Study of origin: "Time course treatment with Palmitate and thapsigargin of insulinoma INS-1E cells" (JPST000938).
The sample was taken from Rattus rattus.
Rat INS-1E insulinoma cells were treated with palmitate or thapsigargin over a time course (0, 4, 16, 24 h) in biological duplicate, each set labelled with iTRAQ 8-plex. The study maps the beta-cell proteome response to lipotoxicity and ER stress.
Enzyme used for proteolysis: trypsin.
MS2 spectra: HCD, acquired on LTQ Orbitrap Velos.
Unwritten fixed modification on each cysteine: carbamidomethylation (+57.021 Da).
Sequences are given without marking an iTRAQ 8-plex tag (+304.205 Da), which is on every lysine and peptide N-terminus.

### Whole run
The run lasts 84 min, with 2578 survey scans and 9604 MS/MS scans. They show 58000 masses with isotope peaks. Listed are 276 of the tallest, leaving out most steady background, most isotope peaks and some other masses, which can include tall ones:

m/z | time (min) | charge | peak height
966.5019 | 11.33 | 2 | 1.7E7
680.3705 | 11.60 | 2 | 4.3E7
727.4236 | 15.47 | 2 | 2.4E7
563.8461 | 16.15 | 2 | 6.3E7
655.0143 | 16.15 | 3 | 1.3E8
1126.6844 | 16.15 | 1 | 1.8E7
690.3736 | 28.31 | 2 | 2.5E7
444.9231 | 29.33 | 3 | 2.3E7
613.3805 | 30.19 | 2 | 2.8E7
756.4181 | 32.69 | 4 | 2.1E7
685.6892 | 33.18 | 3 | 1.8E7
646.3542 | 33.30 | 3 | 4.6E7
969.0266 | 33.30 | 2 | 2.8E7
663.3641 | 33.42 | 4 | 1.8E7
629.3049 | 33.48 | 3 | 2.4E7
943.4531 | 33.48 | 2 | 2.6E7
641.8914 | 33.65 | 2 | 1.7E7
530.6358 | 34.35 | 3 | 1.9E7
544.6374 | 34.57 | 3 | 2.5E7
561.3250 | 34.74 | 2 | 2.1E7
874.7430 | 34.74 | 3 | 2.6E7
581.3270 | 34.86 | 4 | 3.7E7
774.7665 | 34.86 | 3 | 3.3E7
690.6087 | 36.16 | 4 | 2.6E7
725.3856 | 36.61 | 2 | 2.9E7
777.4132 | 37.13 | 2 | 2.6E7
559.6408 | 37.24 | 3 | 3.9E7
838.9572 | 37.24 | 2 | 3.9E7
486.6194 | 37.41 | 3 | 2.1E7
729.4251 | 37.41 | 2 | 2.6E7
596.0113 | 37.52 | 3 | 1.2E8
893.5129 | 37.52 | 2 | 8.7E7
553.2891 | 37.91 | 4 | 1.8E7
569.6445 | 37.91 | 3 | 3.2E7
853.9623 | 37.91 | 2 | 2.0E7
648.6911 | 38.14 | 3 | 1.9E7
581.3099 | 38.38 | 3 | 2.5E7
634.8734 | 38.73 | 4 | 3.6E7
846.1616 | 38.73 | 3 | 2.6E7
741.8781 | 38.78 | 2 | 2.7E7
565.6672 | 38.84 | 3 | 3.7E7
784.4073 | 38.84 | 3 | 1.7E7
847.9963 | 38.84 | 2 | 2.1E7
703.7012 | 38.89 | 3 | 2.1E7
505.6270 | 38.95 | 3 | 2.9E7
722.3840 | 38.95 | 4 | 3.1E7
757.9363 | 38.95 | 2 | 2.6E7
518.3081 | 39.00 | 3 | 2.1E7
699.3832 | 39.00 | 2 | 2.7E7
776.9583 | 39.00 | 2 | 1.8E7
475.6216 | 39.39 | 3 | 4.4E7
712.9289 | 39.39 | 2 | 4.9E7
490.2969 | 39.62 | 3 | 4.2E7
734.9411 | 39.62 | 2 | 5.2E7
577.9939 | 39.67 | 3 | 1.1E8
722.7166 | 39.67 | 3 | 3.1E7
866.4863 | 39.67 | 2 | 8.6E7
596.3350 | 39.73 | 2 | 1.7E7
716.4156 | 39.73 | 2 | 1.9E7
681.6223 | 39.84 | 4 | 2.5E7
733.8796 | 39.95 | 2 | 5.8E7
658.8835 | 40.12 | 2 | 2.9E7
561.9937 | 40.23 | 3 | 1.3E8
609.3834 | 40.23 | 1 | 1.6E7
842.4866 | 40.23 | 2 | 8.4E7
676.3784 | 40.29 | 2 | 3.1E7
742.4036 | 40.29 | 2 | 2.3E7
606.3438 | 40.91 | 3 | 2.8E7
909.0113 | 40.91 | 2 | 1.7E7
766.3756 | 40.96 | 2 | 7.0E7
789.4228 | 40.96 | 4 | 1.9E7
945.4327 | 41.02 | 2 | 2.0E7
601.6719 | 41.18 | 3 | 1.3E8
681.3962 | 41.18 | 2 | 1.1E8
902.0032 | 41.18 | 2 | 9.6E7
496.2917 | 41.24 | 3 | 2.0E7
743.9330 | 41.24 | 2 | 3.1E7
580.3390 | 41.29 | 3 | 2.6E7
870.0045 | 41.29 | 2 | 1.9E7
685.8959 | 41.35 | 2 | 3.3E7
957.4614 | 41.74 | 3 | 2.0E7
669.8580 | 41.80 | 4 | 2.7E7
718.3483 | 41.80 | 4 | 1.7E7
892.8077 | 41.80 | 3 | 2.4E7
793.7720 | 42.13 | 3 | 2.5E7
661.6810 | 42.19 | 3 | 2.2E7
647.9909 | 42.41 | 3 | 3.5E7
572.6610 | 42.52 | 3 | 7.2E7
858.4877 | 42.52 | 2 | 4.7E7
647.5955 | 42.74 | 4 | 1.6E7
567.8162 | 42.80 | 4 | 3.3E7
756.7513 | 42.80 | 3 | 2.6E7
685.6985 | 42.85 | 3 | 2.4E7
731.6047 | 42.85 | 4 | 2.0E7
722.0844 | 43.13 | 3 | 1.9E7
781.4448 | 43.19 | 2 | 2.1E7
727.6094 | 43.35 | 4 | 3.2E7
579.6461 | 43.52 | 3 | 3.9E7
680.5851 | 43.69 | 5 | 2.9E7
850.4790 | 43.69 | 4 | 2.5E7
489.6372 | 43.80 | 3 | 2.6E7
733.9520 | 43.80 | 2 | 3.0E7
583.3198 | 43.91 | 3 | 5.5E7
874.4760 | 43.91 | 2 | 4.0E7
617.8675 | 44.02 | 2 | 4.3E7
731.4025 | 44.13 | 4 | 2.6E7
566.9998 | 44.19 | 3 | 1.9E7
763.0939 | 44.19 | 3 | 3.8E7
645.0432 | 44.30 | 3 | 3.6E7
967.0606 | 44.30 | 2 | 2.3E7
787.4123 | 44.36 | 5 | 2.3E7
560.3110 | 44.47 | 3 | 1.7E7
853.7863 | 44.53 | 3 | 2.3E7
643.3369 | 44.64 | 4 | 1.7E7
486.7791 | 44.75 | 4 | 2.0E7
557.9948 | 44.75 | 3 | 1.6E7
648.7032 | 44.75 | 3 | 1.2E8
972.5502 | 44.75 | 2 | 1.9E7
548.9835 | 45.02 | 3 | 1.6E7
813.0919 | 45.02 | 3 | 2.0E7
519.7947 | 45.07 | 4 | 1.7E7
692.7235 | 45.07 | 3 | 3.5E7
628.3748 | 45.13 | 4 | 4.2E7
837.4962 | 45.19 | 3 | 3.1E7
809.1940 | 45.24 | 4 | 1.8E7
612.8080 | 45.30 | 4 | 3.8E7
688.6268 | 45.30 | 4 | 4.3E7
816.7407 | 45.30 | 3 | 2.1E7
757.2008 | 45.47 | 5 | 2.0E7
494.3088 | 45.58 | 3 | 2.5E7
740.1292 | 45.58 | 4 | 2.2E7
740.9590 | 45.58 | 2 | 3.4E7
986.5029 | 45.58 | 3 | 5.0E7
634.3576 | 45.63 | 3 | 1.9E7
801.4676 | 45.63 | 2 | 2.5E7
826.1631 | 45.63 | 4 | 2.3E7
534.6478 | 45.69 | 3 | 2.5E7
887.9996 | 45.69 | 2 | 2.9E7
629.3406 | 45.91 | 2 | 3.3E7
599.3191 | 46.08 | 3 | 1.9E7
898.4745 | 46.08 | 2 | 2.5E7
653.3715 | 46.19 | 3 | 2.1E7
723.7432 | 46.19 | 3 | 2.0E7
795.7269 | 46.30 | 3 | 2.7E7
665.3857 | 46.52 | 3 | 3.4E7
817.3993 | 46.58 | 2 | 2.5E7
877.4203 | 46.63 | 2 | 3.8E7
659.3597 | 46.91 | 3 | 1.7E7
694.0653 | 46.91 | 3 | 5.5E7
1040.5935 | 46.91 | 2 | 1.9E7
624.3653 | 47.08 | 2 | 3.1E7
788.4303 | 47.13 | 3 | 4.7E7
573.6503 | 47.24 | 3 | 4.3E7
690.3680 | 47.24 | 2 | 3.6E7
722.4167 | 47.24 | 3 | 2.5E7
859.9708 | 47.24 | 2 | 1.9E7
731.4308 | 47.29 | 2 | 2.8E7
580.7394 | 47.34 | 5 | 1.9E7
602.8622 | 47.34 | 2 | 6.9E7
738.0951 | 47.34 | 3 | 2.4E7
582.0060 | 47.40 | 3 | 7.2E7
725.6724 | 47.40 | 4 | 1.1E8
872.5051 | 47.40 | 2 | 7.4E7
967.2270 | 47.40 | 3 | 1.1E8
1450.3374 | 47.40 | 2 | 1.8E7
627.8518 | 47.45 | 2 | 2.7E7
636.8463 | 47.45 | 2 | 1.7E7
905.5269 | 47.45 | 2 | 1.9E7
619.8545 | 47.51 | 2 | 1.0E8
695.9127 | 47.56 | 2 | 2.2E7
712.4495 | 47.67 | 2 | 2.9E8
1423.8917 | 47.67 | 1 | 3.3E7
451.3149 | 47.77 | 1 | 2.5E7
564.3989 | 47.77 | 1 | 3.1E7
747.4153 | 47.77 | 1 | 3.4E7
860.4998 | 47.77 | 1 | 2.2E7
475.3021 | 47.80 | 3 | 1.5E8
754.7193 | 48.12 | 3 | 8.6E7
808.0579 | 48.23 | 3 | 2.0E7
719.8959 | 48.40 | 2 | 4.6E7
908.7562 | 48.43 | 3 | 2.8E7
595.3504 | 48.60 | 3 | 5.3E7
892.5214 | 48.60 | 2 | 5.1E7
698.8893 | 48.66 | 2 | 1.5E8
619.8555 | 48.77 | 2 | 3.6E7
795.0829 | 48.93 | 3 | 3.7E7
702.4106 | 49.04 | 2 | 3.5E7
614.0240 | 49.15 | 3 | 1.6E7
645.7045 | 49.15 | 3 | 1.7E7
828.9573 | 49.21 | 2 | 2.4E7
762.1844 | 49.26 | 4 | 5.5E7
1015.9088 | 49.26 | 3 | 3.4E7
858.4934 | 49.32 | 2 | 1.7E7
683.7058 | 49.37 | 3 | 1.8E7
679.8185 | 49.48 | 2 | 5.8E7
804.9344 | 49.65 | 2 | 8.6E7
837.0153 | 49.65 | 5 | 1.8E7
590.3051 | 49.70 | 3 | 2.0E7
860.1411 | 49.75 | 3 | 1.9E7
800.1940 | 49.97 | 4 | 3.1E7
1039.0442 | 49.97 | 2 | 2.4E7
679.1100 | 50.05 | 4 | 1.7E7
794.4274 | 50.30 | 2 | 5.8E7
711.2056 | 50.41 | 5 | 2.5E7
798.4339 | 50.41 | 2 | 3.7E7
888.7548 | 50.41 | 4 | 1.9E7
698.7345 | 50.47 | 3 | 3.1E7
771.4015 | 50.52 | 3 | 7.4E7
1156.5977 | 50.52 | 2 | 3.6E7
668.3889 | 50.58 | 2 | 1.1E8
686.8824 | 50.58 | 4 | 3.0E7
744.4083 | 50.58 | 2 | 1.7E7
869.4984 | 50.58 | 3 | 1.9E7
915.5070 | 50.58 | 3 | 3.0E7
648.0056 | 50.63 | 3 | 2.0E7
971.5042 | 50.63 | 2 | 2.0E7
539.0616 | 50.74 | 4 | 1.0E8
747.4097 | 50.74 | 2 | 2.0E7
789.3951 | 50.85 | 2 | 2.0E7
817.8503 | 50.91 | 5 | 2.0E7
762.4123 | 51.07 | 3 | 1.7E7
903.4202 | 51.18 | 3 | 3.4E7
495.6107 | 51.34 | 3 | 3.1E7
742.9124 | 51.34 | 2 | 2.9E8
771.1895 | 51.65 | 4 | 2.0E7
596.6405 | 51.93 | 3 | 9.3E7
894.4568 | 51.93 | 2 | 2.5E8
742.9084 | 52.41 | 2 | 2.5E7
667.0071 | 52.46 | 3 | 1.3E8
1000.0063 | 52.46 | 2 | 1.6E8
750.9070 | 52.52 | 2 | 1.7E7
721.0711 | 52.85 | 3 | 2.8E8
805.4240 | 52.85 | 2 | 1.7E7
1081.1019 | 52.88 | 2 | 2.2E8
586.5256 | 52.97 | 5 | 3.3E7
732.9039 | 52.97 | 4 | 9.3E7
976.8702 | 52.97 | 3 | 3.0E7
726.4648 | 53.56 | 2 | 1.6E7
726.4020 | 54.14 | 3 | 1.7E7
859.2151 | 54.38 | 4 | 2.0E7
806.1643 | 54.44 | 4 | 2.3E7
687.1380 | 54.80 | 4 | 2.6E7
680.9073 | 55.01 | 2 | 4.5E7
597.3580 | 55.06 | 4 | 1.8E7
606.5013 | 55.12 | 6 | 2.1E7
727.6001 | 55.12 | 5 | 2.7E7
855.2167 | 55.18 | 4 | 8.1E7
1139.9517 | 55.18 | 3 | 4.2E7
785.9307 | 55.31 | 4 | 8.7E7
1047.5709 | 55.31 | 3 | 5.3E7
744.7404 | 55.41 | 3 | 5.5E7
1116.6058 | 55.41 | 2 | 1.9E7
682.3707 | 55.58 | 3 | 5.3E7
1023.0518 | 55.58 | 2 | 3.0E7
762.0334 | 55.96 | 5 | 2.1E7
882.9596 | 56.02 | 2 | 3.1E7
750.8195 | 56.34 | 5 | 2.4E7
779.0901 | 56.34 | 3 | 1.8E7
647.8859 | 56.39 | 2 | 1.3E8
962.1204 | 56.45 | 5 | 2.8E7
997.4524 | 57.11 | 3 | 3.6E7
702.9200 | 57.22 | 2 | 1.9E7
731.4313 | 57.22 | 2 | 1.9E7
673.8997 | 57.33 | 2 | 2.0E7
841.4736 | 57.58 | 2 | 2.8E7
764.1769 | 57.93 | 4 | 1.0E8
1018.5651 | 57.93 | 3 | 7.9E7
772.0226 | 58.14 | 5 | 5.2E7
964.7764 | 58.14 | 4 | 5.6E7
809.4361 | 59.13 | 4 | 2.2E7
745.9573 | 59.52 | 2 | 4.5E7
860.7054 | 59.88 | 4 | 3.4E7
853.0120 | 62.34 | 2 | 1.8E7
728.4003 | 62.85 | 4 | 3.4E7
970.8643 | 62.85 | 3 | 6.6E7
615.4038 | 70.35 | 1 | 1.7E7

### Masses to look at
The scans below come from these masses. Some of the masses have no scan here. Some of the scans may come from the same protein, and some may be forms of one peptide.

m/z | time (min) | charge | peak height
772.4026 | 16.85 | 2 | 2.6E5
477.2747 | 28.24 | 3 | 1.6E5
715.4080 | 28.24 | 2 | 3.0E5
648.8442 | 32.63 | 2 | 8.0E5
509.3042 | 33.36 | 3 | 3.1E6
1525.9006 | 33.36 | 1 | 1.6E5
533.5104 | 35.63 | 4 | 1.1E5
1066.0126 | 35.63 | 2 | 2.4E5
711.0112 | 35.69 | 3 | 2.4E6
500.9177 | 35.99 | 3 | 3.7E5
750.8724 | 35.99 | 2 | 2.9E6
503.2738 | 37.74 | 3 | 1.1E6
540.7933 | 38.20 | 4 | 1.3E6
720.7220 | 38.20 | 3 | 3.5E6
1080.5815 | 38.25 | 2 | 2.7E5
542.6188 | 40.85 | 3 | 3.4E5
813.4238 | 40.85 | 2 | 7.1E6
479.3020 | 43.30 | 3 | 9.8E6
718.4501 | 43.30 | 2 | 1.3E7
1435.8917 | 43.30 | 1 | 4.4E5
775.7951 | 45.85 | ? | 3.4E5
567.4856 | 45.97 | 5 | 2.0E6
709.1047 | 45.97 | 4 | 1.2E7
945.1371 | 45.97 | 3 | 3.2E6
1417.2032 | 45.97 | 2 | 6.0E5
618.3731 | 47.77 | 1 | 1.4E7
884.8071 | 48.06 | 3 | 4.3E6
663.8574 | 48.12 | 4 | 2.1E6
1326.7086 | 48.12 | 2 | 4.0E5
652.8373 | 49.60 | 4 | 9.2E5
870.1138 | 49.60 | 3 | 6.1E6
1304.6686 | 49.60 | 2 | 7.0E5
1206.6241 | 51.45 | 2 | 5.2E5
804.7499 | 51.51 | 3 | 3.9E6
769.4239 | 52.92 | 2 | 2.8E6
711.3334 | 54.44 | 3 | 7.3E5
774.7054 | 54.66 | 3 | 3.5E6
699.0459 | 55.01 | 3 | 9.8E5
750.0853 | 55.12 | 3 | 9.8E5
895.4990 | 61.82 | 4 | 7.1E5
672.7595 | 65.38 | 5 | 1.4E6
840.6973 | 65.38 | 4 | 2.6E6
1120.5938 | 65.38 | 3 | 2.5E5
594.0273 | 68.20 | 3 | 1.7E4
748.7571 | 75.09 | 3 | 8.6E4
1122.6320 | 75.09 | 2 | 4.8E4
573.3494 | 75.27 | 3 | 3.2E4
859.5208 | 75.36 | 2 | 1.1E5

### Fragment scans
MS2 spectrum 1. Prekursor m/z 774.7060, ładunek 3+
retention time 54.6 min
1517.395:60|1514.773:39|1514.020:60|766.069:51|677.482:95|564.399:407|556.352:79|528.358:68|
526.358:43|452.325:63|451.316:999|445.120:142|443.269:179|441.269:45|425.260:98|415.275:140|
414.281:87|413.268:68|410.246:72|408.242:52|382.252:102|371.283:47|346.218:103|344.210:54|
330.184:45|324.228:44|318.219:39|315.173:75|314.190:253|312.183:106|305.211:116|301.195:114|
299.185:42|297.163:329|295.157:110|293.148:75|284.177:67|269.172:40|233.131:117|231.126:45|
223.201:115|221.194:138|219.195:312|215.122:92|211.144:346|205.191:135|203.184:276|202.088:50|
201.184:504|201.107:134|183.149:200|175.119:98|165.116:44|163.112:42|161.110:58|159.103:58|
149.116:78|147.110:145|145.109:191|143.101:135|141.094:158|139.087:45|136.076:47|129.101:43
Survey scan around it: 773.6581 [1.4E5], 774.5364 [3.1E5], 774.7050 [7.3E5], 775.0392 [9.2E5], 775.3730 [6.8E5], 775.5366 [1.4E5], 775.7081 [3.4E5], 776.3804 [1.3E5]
Matches: unassigned

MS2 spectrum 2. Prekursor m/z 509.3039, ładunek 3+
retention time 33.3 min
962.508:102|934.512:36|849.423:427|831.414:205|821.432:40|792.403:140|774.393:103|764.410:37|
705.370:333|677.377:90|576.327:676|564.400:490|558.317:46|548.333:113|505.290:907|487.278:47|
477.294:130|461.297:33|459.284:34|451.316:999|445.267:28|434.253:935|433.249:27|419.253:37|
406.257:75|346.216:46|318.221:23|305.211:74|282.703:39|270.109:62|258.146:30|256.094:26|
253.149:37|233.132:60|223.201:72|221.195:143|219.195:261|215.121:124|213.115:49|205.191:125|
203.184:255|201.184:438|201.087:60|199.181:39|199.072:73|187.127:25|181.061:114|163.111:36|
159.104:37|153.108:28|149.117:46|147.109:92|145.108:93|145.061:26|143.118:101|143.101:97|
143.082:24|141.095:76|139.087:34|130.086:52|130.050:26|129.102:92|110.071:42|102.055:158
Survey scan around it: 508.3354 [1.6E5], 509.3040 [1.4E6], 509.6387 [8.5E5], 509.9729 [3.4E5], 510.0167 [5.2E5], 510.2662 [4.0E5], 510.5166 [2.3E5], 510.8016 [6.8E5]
Matches:
* EAAESGIIK	99%
Source protein: Protein MON2 homolog (Mon2, D3ZCG3, Rattus norvegicus)
Fragment assignments:
y(1) 451.316
b(1) 434.253
b(2) 505.290
b(3) 576.327
y(2) 564.400
b(6) 849.423
b(4) 705.370
b(6)-18 831.414
imm(E) 102.055
b(5) 792.403
a(2) 477.294
a(3) 548.333
b(5)-18 774.393
b(7) 962.508
a(4) 677.377
a(1) 406.257
intact tag 305.211
internal AE 201.087
b(2)-18 487.278
b(3)-18 558.317
a(6) 821.432
y(2)^2 282.703
a(5) 764.410
a(7) 934.512
internal SGI 258.146
internal SG 145.061
internal AA 143.082

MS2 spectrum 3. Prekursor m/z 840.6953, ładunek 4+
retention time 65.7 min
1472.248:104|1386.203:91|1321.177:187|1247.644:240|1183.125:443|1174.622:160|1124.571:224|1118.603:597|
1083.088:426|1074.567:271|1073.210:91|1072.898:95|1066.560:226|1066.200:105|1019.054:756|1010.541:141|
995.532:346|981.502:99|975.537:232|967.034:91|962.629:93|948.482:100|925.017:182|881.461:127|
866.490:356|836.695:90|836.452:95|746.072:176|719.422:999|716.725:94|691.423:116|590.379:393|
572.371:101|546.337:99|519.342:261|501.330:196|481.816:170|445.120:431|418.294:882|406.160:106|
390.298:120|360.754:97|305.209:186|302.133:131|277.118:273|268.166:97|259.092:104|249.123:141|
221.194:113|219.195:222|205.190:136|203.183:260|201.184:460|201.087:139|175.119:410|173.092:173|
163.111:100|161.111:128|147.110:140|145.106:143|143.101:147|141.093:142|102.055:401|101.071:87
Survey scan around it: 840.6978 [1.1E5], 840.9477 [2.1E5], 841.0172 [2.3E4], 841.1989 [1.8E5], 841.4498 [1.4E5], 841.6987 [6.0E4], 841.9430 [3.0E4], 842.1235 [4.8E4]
Matches:
* LTAEFEEAQSTACRLQEELEKLR	99%
Source protein: Ribosome-binding protein 1 (Rrbp1, F1M853, Rattus norvegicus)
Fragment assignments:
b(4) 719.422
b(1) 418.294
y(14)^2 1019.054
y(16)^2 1118.603
y(17)^2 1183.125
y(15)^2 1083.088
y(1) 175.119
imm(E) 102.055
b(3) 590.379
b(5) 866.490
b(6) 995.532
internal EF 277.118
y(15)-17^2 1074.567
b(2) 519.342
y(18)^2 1247.644
y(13)^2 975.537
b(7) 1124.571
b(2)-18 501.330
y(19)^2 1321.177
intact tag 305.209
y(12)^2 925.017
y(16)^3 746.072
internal TA 173.092
y(5)^2 481.816
y(17)-17^2 1174.622
internal EF-28 249.123
y(14)-17^2 1010.541
internal AE 201.087
internal TAE 302.133
a(1) 390.298
a(4) 691.423
internal EFE 406.160
internal EE 259.092
b(3)-18 572.371
y(22)^3 981.502
y(6)^2 546.337
y(3)^2 360.754
y(5) 962.629
y(13)-17^2 967.034
imm(Q) 101.071

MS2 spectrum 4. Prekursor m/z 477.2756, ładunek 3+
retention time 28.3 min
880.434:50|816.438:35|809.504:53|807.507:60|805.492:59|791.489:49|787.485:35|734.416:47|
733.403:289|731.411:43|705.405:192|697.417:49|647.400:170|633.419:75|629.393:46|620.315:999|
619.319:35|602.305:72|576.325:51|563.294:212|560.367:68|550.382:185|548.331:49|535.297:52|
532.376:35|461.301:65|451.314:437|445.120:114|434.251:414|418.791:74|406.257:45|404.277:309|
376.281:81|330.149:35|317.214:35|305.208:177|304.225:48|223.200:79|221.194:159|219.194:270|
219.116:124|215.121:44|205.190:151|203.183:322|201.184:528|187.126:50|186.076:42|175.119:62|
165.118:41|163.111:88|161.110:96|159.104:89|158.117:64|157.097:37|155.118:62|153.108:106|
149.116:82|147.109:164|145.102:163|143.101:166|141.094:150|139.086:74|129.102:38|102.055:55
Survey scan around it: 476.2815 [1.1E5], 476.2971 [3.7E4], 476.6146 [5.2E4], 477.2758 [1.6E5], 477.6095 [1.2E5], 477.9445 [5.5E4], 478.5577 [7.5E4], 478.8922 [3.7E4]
Matches:
* EEGIM(+15.99)VK	99%
Source protein: DNA ligase (Lig4, A6IWS2, Rattus norvegicus)
Fragment assignments:
b(3) 620.315
y(1) 451.314
b(1) 434.251
b(4) 733.403
b(2) 563.294
a(4) 705.405
y(2) 550.382
intact tag 305.208
y(3)-64 633.419
b(3)-18 602.305
imm(E) 102.055
a(2) 535.297
b(5) 880.434
y(3) 697.417
b(4) isotope 734.416
a(1) 406.257
b(5)-64 816.438
y(2)-18 532.376

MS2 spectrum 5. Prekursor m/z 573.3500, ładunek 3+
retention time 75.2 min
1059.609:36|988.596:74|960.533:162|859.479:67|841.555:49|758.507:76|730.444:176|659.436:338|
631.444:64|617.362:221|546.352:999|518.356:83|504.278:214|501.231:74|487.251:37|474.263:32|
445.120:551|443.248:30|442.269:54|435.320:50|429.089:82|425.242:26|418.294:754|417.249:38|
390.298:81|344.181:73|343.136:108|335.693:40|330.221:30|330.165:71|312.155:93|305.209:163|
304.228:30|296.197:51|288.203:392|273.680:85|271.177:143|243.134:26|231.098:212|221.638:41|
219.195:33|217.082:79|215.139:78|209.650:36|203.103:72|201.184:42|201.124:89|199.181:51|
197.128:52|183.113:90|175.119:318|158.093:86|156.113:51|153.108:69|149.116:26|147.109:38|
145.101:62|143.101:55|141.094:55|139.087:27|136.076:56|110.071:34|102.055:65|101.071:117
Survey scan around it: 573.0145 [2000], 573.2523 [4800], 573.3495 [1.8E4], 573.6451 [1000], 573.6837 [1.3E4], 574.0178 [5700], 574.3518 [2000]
Matches:
* IQIVTEIISEIR	99%
Source protein: Non-SMC condensin I complex, subunit G (Ncapg, D3ZD72, Rattus norvegicus)
Fragment assignments:
b(2) 546.352
b(1) 418.294
y(2) 288.203
b(3) 659.436
y(1) 175.119
y(5) 617.362
y(4) 504.278
internal TE 231.098
y(6) 730.444
intact tag 305.209
y(8) 960.533
y(2)-17 271.177
imm(Q) 101.071
internal VTE-18 312.155
internal VT-18 183.113
internal VT 201.124
y(1)-17 158.093
a(2) 518.356
a(1) 390.298
internal SE 217.082
internal EI-28 215.139
b(4) 758.507
b(6) 988.596
internal TEI 344.181
internal TE-28 203.103
internal VTE 330.165
y(7) 859.479
imm(E) 102.055
a(3) 631.444
internal QIVT 442.269
b(5)-18 841.555
y(3) 417.249
y(4)-17 487.251
y(9) 1059.609
internal IVTE 443.248
internal EI 243.134

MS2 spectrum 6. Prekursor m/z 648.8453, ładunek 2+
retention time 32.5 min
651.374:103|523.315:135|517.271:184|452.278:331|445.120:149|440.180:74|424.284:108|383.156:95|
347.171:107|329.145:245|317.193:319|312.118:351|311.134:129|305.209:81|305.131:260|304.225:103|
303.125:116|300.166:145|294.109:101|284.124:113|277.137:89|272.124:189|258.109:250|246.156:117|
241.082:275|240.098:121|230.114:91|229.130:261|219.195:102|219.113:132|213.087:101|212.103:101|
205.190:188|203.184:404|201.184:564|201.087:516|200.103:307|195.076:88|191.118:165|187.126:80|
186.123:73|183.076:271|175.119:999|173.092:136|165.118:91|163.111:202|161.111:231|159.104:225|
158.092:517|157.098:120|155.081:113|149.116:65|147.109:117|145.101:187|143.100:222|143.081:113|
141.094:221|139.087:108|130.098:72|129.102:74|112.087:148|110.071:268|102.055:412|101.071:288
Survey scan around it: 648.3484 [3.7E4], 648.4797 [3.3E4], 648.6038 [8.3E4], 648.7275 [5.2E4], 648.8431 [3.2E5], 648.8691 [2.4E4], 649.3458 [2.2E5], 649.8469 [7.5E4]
Matches:
* FAQEAEAAR	99%
Source protein: Neurofilament heavy polypeptide (Nefh, P16884, Rattus norvegicus)
Fragment assignments:
y(1) 175.119
y(1)-17 158.092
imm(E) 102.055
b(1) 452.278
y(3) 317.193
imm(Q) 101.071
y(2)-17 229.130
internal AQE 329.145
internal AEA 272.124
y(5) 517.271
imm(R-17) 112.087
y(3)-17 300.166
b(2) 523.315
internal AQE-18 311.134
y(2) 246.156
a(1) 424.284
b(3) 651.374
intact tag 305.209

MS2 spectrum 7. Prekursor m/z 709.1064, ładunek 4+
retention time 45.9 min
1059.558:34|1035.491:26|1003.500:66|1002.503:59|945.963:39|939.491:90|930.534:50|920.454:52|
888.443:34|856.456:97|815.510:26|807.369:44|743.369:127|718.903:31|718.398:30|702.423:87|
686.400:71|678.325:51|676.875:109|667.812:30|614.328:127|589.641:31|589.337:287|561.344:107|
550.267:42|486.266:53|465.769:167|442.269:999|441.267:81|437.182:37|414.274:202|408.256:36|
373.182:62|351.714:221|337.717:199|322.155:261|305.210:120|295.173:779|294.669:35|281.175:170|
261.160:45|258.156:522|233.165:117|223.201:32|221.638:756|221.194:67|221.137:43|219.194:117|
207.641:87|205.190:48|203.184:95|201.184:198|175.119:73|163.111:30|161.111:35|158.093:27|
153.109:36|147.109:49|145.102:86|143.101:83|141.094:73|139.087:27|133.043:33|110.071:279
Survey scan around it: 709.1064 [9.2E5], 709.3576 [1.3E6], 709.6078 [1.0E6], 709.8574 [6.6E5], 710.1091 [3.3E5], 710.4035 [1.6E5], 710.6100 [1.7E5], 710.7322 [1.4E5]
Matches:
* HFILDECDKM(+15.99)LEQLDM(+15.99)R	99%
Source protein: Spliceosome RNA helicase Ddx39b (Ddx39b, Q63413, Rattus norvegicus)
Fragment assignments:
b(1) 442.269
b(2)^2 295.173
b(1)^2 221.638
y(2)-64 258.156
b(2) 589.337
imm(H) 110.071
y(2) 322.155
b(3)^2 351.714
a(1) 414.274
b(5)^2 465.769
y(6)-64 743.369
y(5)-64 614.328
intact tag 305.210
internal FI-28 233.165
a(2) 561.344
y(7)-64 856.456
b(3) 702.423
y(1) 175.119
y(3)-64 373.182
y(4)-64 486.266
y(7) 920.454
y(5) 678.325
b(5) 930.534
internal FI 261.160
y(6) 807.369
y(4) 550.267
y(3) 437.182
b(4)^2 408.256
b(6) 1059.558
imm(C(cam)) 133.043
b(9)^3 589.641
b(8)^2 667.812
y(1)-17 158.093
b(4) 815.510

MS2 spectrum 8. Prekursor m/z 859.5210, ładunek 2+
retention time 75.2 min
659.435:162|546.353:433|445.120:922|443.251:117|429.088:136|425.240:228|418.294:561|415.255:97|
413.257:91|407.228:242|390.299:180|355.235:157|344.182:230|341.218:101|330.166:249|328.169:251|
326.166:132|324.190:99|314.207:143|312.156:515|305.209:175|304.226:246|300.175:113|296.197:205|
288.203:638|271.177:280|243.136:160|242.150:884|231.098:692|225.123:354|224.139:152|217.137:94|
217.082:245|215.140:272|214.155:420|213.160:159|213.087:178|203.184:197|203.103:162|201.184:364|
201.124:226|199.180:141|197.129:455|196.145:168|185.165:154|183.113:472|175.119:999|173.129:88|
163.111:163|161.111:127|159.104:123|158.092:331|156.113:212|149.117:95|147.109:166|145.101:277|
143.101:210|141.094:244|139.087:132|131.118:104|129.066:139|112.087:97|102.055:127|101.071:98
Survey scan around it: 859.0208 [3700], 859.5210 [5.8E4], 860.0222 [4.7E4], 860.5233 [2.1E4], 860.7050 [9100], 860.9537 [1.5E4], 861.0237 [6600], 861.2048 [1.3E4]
The same neutral mass as scan 5, at another charge and at about the same time. Recurring here: scan 5's b(1), b(2), b(3), y(1) and y(2).
Matches:
* IQIVTEIISEIR	90%
Source protein: Non-SMC condensin I complex, subunit G (Ncapg, D3ZD72, Rattus norvegicus)
Fragment assignments:
y(1) 175.119
y(2) 288.203
b(1) 418.294
internal VTE-18 312.156
b(2) 546.353
y(1)-17 158.092
y(2)-17 271.177
internal VTE 330.166
internal TEI 344.182
internal IVT-18 296.197
a(1) 390.299
intact tag 305.209
b(3) 659.435
internal IVT 314.207
internal TEI-18 326.166
imm(E) 102.055
internal IVTE 443.251
internal QIV 341.218
imm(Q) 101.071
imm(R-17) 112.087

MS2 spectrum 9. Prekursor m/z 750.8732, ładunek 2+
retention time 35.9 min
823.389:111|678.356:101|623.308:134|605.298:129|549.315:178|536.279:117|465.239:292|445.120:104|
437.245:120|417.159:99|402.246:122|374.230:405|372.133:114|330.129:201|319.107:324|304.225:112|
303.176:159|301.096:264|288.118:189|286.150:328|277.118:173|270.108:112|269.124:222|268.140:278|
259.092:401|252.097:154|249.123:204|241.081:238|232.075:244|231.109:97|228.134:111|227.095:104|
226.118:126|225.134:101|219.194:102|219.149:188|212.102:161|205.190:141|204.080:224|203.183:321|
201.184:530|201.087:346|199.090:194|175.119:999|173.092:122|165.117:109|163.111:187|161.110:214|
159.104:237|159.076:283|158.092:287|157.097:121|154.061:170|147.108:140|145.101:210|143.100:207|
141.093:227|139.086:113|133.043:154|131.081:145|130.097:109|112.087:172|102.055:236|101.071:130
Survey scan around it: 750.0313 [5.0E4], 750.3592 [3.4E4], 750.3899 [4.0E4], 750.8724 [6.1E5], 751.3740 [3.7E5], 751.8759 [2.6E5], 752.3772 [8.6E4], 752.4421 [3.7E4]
Matches:
* CASAEEFVQR	99%
Source protein: Pre-mRNA-splicing factor ATP-dependent RNA helicase DHX16 (Dhx16, A0A9K3Y7B8, Rattus norvegicus)
Fragment assignments:
y(1) 175.119
y(2)-17 286.150
b(1) 465.239
y(1)-17 158.092
imm(E) 102.055
internal AEE 330.129
internal SAE 288.118
y(4) 549.315
imm(R-17) 112.087
y(2) 303.176
imm(C(cam)) 133.043
b(3) 623.308
imm(Q) 101.071
b(3)-18 605.298
y(3) 402.246
a(1) 437.245
b(2) 536.279
internal SAE-18 270.108
b(5) 823.389
y(5) 678.356
internal SAEE 417.159

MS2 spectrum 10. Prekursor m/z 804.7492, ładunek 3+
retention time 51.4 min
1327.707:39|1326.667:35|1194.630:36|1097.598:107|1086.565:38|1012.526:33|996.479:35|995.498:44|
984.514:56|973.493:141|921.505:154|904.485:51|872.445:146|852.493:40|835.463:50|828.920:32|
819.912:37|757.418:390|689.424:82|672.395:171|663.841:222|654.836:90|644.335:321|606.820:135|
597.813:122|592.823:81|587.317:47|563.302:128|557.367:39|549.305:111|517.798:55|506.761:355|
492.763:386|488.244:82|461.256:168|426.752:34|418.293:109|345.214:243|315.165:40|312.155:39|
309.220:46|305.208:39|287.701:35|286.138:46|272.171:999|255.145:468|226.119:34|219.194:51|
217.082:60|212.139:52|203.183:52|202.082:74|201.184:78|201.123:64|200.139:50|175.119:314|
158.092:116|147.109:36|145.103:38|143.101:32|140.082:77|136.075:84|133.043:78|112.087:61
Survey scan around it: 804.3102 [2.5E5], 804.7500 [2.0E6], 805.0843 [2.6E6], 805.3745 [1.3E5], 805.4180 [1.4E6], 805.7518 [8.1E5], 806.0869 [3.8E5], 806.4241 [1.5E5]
Matches:
* IRDYCLSNLTDIGVSEPR	99%
Source protein: Interferon gamma inducible protein, isoform CRA_a (Ifi47, A6HDU9, Rattus norvegicus)
Fragment assignments:
y(2) 272.171
y(2)-17 255.145
y(7) 757.418
b(5)^2 506.761
y(6) 644.335
y(1) 175.119
b(3)^2 345.214
b(8)^2 663.841
b(3)-17 672.395
y(8) 872.445
y(9) 973.493
b(7)^2 606.820
b(6)^2 563.302
b(7)-18^2 597.813
y(1)-17 158.092
b(1) 418.293
b(8)-18^2 654.836
imm(Y) 136.075
y(4) 488.244
b(3) 689.424
imm(C(cam)) 133.043
internal SN 202.082
internal LS 201.123
imm(R-17) 112.087
internal TD 217.082
a(5) 984.514
b(4)-17 835.463
y(5) 587.317
internal DIG 286.138
b(5)-17 995.498
internal LSN 315.165
b(4) 852.493
b(2)-17 557.367
intact tag 305.208
y(10) 1086.565
b(11)-17^2 819.912
b(7)-18 1194.630
b(2)^2 287.701
b(8) 1326.667
b(4)^2 426.752
b(5) 1012.526

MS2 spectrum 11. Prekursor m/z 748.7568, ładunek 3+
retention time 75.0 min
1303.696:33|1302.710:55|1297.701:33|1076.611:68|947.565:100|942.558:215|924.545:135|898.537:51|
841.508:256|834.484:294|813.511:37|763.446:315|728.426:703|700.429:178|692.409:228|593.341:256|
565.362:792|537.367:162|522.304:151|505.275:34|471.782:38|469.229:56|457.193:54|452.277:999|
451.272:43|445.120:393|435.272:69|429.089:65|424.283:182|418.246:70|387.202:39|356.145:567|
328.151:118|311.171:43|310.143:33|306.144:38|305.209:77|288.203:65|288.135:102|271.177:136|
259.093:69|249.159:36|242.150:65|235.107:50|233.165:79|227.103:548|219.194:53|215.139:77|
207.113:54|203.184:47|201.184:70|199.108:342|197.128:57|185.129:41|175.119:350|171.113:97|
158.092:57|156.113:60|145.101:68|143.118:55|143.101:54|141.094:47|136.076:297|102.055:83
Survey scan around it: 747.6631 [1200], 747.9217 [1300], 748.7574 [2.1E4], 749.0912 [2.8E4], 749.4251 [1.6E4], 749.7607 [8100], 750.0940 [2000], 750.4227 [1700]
Matches:
* FIYITPEELAAVASFIR	99%
Source protein: DDRGK domain-containing protein 1 (Ddrgk1, D3ZAS9, Rattus norvegicus)
Fragment assignments:
b(1) 452.277
b(2) 565.362
b(3) 728.426
internal PEE 356.145
internal PE 227.103
y(1) 175.119
internal TP 199.108
y(7) 763.446
imm(Y) 136.076
y(8) 834.484
y(5) 593.341
b(4) 841.508
y(6) 692.409
b(5) 942.558
a(1) 424.283
a(3) 700.429
a(2) 537.367
y(4) 522.304
y(2)-17 271.177
b(5)-18 924.545
internal TPE 328.151
internal ASF-18 288.135
y(9) 947.565
internal AV 171.113
imm(E) 102.055
intact tag 305.209
internal IT 215.139
y(3)-17 418.246
y(3) 435.272
internal EE 259.093
y(10) 1076.611
internal AAV 242.150
y(2) 288.203
y(1)-17 158.092
internal IT-18 197.128
internal PEEL 469.229
internal AV-28 143.118
y(12) 1302.710
internal SF-28 207.113
internal TPEE 457.193
internal SF 235.107
internal LA 185.129
internal ASF 306.144
a(4) 813.511
y(4)-17 505.275
y(12) isotope 1303.696
internal TPE-18 310.143
b(8) 1297.701

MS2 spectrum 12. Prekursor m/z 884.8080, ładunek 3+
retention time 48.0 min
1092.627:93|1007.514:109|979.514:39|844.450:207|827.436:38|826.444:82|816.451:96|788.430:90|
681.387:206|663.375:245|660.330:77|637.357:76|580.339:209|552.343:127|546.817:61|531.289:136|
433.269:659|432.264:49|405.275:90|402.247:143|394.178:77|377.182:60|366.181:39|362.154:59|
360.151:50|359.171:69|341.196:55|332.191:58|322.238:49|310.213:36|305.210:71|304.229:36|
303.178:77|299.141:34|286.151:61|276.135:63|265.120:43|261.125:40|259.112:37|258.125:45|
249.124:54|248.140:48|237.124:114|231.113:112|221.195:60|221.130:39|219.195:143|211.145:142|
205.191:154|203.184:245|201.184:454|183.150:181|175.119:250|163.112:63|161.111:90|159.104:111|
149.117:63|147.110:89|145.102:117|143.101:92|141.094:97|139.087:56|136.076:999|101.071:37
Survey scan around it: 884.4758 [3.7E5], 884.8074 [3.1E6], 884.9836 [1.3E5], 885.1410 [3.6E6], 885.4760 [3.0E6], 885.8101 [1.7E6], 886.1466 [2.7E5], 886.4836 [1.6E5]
Matches:
* QFTYYPLVEDKEEVQR	99%
Source protein: Nuclear factor NF-kappa-B p100 subunit (Nfkb2, A0A8I6G6F3, Rattus norvegicus)
Fragment assignments:
imm(Y) 136.076
b(1) 433.269
y(1) 175.119
b(3)-18 663.375
b(2) 580.339
b(4) 844.450
b(3) 681.387
internal PL-28 183.150
y(3) 402.247
internal PL 211.145
y(4) 531.289
a(2) 552.343
internal TY-28 237.124
internal FT-18 231.113
b(5) 1007.514
a(4) 816.451
y(6) 1092.627
a(1) 405.275
b(4)-18 826.444
y(5) 660.330
y(2) 303.178
intact tag 305.210
y(2)-17 286.151
y(6)^2 546.817
internal FT 249.124
internal TY 265.120
internal YP 261.125
internal FT-28 221.130
a(5) 979.514
b(4)-18 isotope 827.436
imm(Q) 101.071
internal PLV 310.213

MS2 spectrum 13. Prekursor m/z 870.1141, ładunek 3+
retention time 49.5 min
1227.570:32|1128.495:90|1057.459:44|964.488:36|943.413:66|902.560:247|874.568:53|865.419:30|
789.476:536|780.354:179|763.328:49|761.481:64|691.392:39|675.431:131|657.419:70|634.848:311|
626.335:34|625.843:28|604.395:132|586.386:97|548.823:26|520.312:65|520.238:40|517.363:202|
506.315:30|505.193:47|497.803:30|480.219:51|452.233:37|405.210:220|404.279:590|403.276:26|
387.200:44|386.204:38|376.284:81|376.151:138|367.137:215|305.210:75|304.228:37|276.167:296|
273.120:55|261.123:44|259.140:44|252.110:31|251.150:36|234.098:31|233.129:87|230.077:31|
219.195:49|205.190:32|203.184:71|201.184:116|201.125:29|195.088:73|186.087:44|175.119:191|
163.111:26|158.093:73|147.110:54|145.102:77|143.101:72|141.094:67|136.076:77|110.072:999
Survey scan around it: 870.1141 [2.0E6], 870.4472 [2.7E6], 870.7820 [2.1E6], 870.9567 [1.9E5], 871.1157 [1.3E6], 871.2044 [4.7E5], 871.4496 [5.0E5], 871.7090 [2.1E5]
Matches:
* VLSANLHGGDLVANYPYDETR	99%
Source protein: Carboxypeptidase E (Cpe, P15087, Rattus norvegicus)
Fragment assignments:
imm(H) 110.072
b(1) 404.279
b(5) 789.476
b(10)^2 634.848
y(2) 276.167
b(6) 902.560
y(3) 405.210
internal HGGD 367.137
b(2) 517.363
y(1) 175.119
y(6) 780.354
internal PYD 376.151
b(3) 604.395
b(4) 675.431
b(3)-18 586.386
y(9) 1128.495
internal YP-28 233.129
a(1) 376.284
imm(Y) 136.076
intact tag 305.210
internal HG 195.088
y(1)-17 158.093
b(4)-18 657.419
y(7) 943.413
b(7)^2 520.312
a(5) 761.481
internal SAN 273.120
a(6) 874.568
y(6)-17 763.328
internal PYDE 505.193
internal AN 186.087
y(8) 1057.459
internal YP 261.123
y(2)-17 259.140
y(3)-18 387.200
y(4) 520.238
b(11)^2 691.392
internal LSAN 386.204
internal LH 251.150
b(10)-17^2 626.335
y(10) 1227.570
y(4)-17^2 252.110
internal GGD 230.077
internal LS 201.125
b(10)-18^2 625.843
b(8)^2 548.823

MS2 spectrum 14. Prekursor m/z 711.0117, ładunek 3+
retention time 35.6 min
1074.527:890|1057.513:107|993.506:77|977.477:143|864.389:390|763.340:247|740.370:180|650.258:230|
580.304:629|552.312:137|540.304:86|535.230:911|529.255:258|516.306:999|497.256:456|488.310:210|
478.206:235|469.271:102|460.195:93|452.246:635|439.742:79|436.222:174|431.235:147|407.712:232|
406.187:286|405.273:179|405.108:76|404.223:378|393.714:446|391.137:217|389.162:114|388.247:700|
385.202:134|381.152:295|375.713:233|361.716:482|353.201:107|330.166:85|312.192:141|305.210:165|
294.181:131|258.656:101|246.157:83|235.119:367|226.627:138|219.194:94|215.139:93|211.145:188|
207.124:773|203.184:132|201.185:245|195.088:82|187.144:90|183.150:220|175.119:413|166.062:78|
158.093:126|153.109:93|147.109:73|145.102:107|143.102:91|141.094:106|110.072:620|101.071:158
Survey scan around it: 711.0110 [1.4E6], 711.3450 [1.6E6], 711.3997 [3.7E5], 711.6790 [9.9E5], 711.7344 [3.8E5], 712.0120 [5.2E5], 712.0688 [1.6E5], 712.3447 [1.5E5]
Matches:
* M(+15.99)QPHGADPLTLDECAR	99%
Source protein: Tuftelin-interacting protein 11 (Tfip11, Q5U2Y6, Rattus norvegicus)
Fragment assignments:
b(2)-64 516.306
y(4) 535.230
y(9) 1074.527
internal PH-28 207.124
b(1) 452.246
b(2) 580.304
imm(H) 110.072
y(1) 175.119
y(7) 864.389
internal PH 235.119
internal HGAD 381.152
y(3) 406.187
b(7)^2 529.255
y(6) 763.340
internal PHGAD 478.206
b(4)^2 407.712
y(5) 650.258
internal PL-28 183.150
internal PL 211.145
b(5)^2 436.222
intact tag 305.210
imm(Q) 101.071
y(8) 977.477
internal PLT 312.192
a(2) 552.312
internal PLT-18 294.181
y(1)-17 158.093
y(3)-17 389.162
b(7) 1057.513
internal LT 215.139
internal LT-28 187.144
internal PLTLD 540.304
internal TLD 330.166
y(2) 246.157
internal HG 195.088
b(7)-64 993.506
internal DEC 405.108

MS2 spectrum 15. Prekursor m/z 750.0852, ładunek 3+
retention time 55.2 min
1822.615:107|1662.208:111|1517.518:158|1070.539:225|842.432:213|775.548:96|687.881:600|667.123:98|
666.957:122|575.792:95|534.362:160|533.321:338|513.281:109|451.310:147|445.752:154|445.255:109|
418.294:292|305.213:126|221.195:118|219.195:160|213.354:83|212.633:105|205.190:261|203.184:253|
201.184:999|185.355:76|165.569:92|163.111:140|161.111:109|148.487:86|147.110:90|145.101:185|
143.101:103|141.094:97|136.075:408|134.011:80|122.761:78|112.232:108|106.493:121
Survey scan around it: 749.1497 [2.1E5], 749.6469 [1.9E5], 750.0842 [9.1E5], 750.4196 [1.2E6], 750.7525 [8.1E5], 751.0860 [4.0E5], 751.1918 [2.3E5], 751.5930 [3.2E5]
Matches: none found

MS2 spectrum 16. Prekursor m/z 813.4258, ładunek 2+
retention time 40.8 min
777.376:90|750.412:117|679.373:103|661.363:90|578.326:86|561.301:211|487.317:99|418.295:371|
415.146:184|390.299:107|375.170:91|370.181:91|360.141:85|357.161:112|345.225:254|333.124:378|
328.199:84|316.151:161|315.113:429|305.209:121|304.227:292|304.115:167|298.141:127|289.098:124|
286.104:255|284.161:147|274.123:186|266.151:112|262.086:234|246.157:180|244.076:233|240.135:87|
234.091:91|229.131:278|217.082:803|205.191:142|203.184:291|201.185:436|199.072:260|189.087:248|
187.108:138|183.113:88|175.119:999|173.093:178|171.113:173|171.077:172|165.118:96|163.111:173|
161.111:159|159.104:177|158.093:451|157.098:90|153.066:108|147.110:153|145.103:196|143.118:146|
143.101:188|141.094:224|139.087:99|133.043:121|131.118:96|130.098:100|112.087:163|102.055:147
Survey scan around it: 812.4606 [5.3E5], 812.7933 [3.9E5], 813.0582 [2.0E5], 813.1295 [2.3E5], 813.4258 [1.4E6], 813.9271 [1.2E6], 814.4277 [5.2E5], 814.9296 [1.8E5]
Matches:
* LCTAVSESEVAR	99%
Source protein: Mitochondrial-processing peptidase subunit beta (Pmpcb, Q03346, Rattus norvegicus)
Fragment assignments:
y(1) 175.119
y(1)-17 158.093
internal CTA-18 315.113
internal CTA 333.124
b(1) 418.295
y(2)-17 229.131
internal SES-18 286.104
y(3) 345.225
y(5) 561.301
y(2) 246.157
internal SES 304.115
imm(R-17) 112.087
internal VSE 316.151
imm(E) 102.055
internal VSE-18 298.141
intact tag 305.209
imm(C(cam)) 133.043
b(4) 750.412
a(1) 390.299
b(3) 679.373
y(7) 777.376
b(3)-18 661.363
b(2) 578.326
y(3)-17 328.199

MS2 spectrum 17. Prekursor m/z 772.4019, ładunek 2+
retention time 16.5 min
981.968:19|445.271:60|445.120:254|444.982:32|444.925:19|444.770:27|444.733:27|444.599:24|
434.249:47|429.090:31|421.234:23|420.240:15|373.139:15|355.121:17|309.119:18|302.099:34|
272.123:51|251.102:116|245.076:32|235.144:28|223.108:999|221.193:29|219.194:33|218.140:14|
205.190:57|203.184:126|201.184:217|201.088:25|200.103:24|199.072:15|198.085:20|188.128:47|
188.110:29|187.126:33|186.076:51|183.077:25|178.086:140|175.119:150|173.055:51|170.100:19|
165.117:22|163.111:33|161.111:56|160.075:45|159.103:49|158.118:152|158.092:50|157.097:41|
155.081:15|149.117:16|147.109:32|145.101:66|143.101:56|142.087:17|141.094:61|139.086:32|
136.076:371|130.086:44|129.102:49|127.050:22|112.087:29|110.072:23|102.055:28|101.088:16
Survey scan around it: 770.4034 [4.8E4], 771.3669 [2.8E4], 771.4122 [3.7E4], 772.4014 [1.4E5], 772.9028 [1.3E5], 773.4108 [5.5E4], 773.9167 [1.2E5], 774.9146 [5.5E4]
Matches: no confident match

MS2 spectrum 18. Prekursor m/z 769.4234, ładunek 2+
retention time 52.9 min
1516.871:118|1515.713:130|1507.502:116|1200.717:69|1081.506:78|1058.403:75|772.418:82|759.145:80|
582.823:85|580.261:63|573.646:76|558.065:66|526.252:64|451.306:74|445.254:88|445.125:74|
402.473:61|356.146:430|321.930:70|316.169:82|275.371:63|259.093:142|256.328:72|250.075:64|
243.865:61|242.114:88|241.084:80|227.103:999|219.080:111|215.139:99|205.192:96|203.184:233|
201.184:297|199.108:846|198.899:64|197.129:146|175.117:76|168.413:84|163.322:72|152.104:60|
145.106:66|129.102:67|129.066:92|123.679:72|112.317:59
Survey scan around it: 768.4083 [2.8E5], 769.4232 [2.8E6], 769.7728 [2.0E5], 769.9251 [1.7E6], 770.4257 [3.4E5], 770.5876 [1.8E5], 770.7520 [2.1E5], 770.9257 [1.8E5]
Matches: no confident match

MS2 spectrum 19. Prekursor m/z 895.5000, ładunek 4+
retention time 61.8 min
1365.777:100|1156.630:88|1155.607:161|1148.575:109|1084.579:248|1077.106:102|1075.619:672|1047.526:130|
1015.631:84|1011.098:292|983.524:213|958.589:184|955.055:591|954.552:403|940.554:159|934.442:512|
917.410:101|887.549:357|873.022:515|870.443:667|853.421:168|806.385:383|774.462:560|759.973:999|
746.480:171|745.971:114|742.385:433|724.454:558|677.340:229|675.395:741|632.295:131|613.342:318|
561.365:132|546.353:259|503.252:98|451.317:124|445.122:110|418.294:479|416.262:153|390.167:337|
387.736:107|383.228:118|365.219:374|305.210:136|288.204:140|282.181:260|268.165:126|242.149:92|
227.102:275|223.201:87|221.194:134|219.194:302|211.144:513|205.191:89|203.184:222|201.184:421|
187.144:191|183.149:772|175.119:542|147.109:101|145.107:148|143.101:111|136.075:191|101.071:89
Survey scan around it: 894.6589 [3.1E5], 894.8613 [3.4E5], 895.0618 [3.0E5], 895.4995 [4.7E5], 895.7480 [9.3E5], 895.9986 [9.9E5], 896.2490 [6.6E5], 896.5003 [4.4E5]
Matches:
* LQEVIAGKAPEYLEPLATLQENM(+15.99)QIR	99%
Source protein: Breast cancer metastasis-suppressor 1-like (Predicted), isoform CRA_b (Brms1l, B1WC78, Rattus norvegicus)
Fragment assignments:
b(9)^2 759.973
internal PL-28 183.149
b(3) 675.395
b(14)^2 1075.619
y(7)-64 870.443
b(12)^2 isotope 955.055
b(4) 774.462
b(8)^2 724.454
y(1) 175.119
b(11)^2 873.022
internal PL 211.144
y(7) 934.442
b(1) 418.294
y(6)-64 742.385
b(12)^2 954.552
y(6) 806.385
b(5) 887.549
internal PEY 390.167
y(5)-64 613.342
b(13)^2 1011.098
internal PE 227.102
internal PLA 282.181
b(2) 546.353
y(9)-64 1084.579
y(5) 677.340
y(8)-64 983.524
imm(Y) 136.075
b(6) 958.589
a(4) 746.480
y(10)-64 1155.607
y(3) 416.262
y(2) 288.204
intact tag 305.210
internal AGK 561.365
internal PEYLE 632.295
y(8) 1047.526
internal PLAT 383.228
y(9) 1148.575
y(7)-17 917.410
internal PEYL 503.252
internal LQ 242.149
imm(Q) 101.071
y(10)-64 isotope 1156.630

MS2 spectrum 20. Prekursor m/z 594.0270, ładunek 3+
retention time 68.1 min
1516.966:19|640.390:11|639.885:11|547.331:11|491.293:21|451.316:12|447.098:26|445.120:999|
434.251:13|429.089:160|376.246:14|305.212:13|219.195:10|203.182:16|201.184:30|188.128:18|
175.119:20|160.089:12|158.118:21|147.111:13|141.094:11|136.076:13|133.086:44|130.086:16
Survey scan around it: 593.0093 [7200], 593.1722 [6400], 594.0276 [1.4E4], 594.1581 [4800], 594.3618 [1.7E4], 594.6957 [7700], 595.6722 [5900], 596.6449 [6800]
Matches: none found

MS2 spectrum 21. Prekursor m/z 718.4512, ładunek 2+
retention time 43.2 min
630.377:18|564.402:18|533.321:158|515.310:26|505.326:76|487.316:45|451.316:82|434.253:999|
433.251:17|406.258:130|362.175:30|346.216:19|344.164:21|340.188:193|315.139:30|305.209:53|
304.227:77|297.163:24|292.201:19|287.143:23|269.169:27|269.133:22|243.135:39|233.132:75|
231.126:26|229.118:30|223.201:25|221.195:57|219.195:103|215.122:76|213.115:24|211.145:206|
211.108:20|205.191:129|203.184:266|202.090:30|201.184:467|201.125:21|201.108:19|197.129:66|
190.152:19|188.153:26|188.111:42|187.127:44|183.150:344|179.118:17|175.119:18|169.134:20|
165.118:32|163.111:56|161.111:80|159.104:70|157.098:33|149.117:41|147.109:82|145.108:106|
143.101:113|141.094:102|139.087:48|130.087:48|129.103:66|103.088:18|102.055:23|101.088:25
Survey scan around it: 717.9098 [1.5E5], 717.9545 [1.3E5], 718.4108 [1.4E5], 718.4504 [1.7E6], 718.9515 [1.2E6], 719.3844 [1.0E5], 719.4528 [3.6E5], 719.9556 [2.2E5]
Matches:
* EVPIEIK	98%
Source protein: Acyl-coenzyme A thioesterase 8 (Acot8, Q8VHK0, Rattus norvegicus)
Fragment assignments:
b(1) 434.253
internal PIE 340.188
b(2) 533.321
a(1) 406.258
y(1) 451.316
a(2) 505.326
intact tag 305.209
b(2)-18 515.310
imm(E) 102.055
b(3) 630.377
y(2) 564.402

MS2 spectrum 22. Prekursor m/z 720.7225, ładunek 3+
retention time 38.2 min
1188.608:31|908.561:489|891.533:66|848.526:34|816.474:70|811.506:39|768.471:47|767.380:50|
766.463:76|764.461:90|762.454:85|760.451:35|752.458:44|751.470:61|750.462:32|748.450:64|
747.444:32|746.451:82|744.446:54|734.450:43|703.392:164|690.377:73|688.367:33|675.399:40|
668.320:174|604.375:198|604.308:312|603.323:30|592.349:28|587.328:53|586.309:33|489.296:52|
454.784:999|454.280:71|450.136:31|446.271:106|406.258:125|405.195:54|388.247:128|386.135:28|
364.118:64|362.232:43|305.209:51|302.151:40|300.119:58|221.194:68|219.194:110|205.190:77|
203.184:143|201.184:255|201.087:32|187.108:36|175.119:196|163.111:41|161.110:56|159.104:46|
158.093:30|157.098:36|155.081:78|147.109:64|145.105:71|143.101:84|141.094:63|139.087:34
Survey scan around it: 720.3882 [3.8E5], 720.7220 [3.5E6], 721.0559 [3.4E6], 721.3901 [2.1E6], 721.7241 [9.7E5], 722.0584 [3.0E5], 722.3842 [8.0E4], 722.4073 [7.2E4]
Matches:
* TM(+15.99)DVIAEGDPGFKR	90%
Source protein: Family with sequence similarity 114, member A2 (Fam114a2, A0ABK0LAK6, Rattus norvegicus)
Fragment assignments:
y(5)^2 454.784
y(5) 908.561
y(1) 175.119
b(3) 668.320
b(4)-64 703.392
b(1) 406.258
y(5)-17^2 446.271
b(5)-64 816.474
y(5)-17 891.533
b(2)-64 489.296
intact tag 305.209
b(4) 767.380
internal PGFK 734.450
internal PGF 302.151
y(4) 811.506
b(9)-64 1188.608
y(1)-17 158.093

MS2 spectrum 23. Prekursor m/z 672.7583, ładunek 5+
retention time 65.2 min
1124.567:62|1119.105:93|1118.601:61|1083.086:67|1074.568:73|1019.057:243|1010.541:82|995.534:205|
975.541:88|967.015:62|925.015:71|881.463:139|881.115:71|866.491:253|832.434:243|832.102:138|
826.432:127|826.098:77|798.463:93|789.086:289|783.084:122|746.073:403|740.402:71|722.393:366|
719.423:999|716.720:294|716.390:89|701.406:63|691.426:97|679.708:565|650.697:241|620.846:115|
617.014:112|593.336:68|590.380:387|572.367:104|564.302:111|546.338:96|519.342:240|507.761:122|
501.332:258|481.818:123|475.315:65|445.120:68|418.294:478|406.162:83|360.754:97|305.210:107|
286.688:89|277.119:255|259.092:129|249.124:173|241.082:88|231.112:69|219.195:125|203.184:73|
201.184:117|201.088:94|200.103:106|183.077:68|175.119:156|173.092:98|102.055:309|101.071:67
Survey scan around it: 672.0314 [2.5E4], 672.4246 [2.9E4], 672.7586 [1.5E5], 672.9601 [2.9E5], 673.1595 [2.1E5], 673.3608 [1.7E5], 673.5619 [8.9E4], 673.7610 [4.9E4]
Same neutral mass as scan 3, at another charge and at about the same time. Shared peaks include that scan's y(5)^2, y(6)^2, y(12)^2, y(13)^2, y(14)^2, y(15)^2, y(16)^2 and y(16)^3.
Matches:
* LTAEFEEAQSTACRLQEELEKLR	99%
Source protein: Ribosome-binding protein 1 (Rrbp1, F1M853, Rattus norvegicus)
Fragment assignments:
b(4) 719.423
y(14)^3 679.708
b(1) 418.294
y(16)^3 746.073
b(3) 590.380
y(15)^3 722.393
imm(E) 102.055
y(17)^3 789.086
b(2)-18 501.332
internal EF 277.119
b(5) 866.491
y(18)^3 isotope 832.434
y(14)^2 1019.057
y(13)^3 650.697
b(2) 519.342
b(6) 995.534
internal EF-28 249.124
y(1) 175.119
y(19)^3 isotope 881.463
y(18)^3 832.102
internal EE 259.092
y(5)^2 481.818
y(12)^3 617.014
intact tag 305.210
internal AQ 200.103
b(3)-18 572.367
internal TA 173.092
y(3)^2 360.754
a(4) 691.426
y(6)^2 546.338
internal AE 201.088
y(16)^2 isotope 1119.105
y(13)^2 975.541
internal EE-18 241.082
internal EFE 406.162
y(14)-17^2 1010.541
y(15)-17^2 1074.568
y(19)^3 881.115
y(12)^2 925.015
y(11)^3 593.336
internal AE-18 183.077
imm(Q) 101.071
y(15)^2 1083.086
b(4)-18 701.406
b(7) 1124.567
y(16)^2 1118.601

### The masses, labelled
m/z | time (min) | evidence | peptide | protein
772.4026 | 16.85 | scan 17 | unknown | -
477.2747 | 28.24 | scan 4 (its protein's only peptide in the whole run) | EEGIM(+15.99)VK | Lig4 (rests on one peptide)
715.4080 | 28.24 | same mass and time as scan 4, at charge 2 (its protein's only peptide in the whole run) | EEGIM(+15.99)VK | Lig4 (rests on one peptide)
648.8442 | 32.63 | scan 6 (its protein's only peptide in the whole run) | FAQEAEAAR | Nefh (rests on one peptide)
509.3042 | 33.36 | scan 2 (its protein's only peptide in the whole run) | EAAESGIIK | Mon2 (rests on one peptide)
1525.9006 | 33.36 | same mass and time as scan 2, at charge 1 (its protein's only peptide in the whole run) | EAAESGIIK | Mon2 (rests on one peptide)
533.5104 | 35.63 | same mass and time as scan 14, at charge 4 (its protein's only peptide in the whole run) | M(+15.99)QPHGADPLTLDECAR | Tfip11 (rests on one peptide)
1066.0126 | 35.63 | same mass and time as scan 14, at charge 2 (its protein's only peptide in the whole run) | M(+15.99)QPHGADPLTLDECAR | Tfip11 (rests on one peptide)
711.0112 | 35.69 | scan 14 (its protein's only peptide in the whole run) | M(+15.99)QPHGADPLTLDECAR | Tfip11 (rests on one peptide)
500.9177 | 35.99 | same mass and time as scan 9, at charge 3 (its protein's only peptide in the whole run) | CASAEEFVQR | Dhx16 (rests on one peptide)
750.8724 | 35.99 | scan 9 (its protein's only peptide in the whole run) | CASAEEFVQR | Dhx16 (rests on one peptide)
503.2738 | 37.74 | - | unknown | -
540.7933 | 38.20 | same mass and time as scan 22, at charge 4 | TM(+15.99)DVIAEGDPGFKR | Fam114a2
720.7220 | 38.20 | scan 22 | TM(+15.99)DVIAEGDPGFKR | Fam114a2
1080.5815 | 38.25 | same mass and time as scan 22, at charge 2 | TM(+15.99)DVIAEGDPGFKR | Fam114a2
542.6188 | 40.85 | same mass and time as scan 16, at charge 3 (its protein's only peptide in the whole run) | LCTAVSESEVAR | Pmpcb (rests on one peptide)
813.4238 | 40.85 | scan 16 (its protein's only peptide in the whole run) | LCTAVSESEVAR | Pmpcb (rests on one peptide)
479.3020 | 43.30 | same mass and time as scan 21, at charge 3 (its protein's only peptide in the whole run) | EVPIEIK | Acot8 (rests on one peptide)
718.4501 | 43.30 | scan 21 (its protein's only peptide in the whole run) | EVPIEIK | Acot8 (rests on one peptide)
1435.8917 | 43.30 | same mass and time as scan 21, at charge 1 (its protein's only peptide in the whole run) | EVPIEIK | Acot8 (rests on one peptide)
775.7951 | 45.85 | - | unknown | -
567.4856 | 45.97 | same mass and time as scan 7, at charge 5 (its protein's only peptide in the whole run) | HFILDECDKM(+15.99)LEQLDM(+15.99)R | Ddx39b (rests on one peptide)
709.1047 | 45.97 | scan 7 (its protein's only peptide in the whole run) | HFILDECDKM(+15.99)LEQLDM(+15.99)R | Ddx39b (rests on one peptide)
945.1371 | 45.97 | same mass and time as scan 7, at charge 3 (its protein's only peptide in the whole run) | HFILDECDKM(+15.99)LEQLDM(+15.99)R | Ddx39b (rests on one peptide)
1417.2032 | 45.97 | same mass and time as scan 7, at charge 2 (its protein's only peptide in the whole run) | HFILDECDKM(+15.99)LEQLDM(+15.99)R | Ddx39b (rests on one peptide)
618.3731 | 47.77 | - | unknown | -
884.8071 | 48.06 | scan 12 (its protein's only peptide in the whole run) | QFTYYPLVEDKEEVQR | Nfkb2 (rests on one peptide)
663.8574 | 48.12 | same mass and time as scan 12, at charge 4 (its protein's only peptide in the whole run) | QFTYYPLVEDKEEVQR | Nfkb2 (rests on one peptide)
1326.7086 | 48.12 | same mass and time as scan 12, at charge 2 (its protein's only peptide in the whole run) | QFTYYPLVEDKEEVQR | Nfkb2 (rests on one peptide)
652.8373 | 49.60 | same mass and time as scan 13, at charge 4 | VLSANLHGGDLVANYPYDETR | Cpe
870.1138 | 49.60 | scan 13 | VLSANLHGGDLVANYPYDETR | Cpe
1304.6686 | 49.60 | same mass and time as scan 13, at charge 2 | VLSANLHGGDLVANYPYDETR | Cpe
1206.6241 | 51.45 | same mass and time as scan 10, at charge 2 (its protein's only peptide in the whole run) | IRDYCLSNLTDIGVSEPR | Ifi47 (rests on one peptide)
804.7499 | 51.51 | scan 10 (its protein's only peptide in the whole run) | IRDYCLSNLTDIGVSEPR | Ifi47 (rests on one peptide)
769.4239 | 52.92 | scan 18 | unknown | -
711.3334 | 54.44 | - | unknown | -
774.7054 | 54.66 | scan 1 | unknown | -
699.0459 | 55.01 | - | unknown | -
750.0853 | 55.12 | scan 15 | unknown | -
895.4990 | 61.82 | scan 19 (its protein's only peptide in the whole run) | LQEVIAGKAPEYLEPLATLQENM(+15.99)QIR | Brms1l (rests on one peptide)
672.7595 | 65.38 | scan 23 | LTAEFEEAQSTACRLQEELEKLR | Rrbp1
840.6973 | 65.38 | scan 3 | LTAEFEEAQSTACRLQEELEKLR | Rrbp1
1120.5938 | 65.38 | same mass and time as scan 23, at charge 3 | LTAEFEEAQSTACRLQEELEKLR | Rrbp1
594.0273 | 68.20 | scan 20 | unknown | -
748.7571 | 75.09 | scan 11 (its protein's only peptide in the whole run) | FIYITPEELAAVASFIR | Ddrgk1 (rests on one peptide)
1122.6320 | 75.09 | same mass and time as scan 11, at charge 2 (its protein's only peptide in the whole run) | FIYITPEELAAVASFIR | Ddrgk1 (rests on one peptide)
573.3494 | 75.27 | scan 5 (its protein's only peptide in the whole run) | IQIVTEIISEIR | Ncapg (rests on one peptide)
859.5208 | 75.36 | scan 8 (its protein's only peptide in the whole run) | IQIVTEIISEIR | Ncapg (rests on one peptide)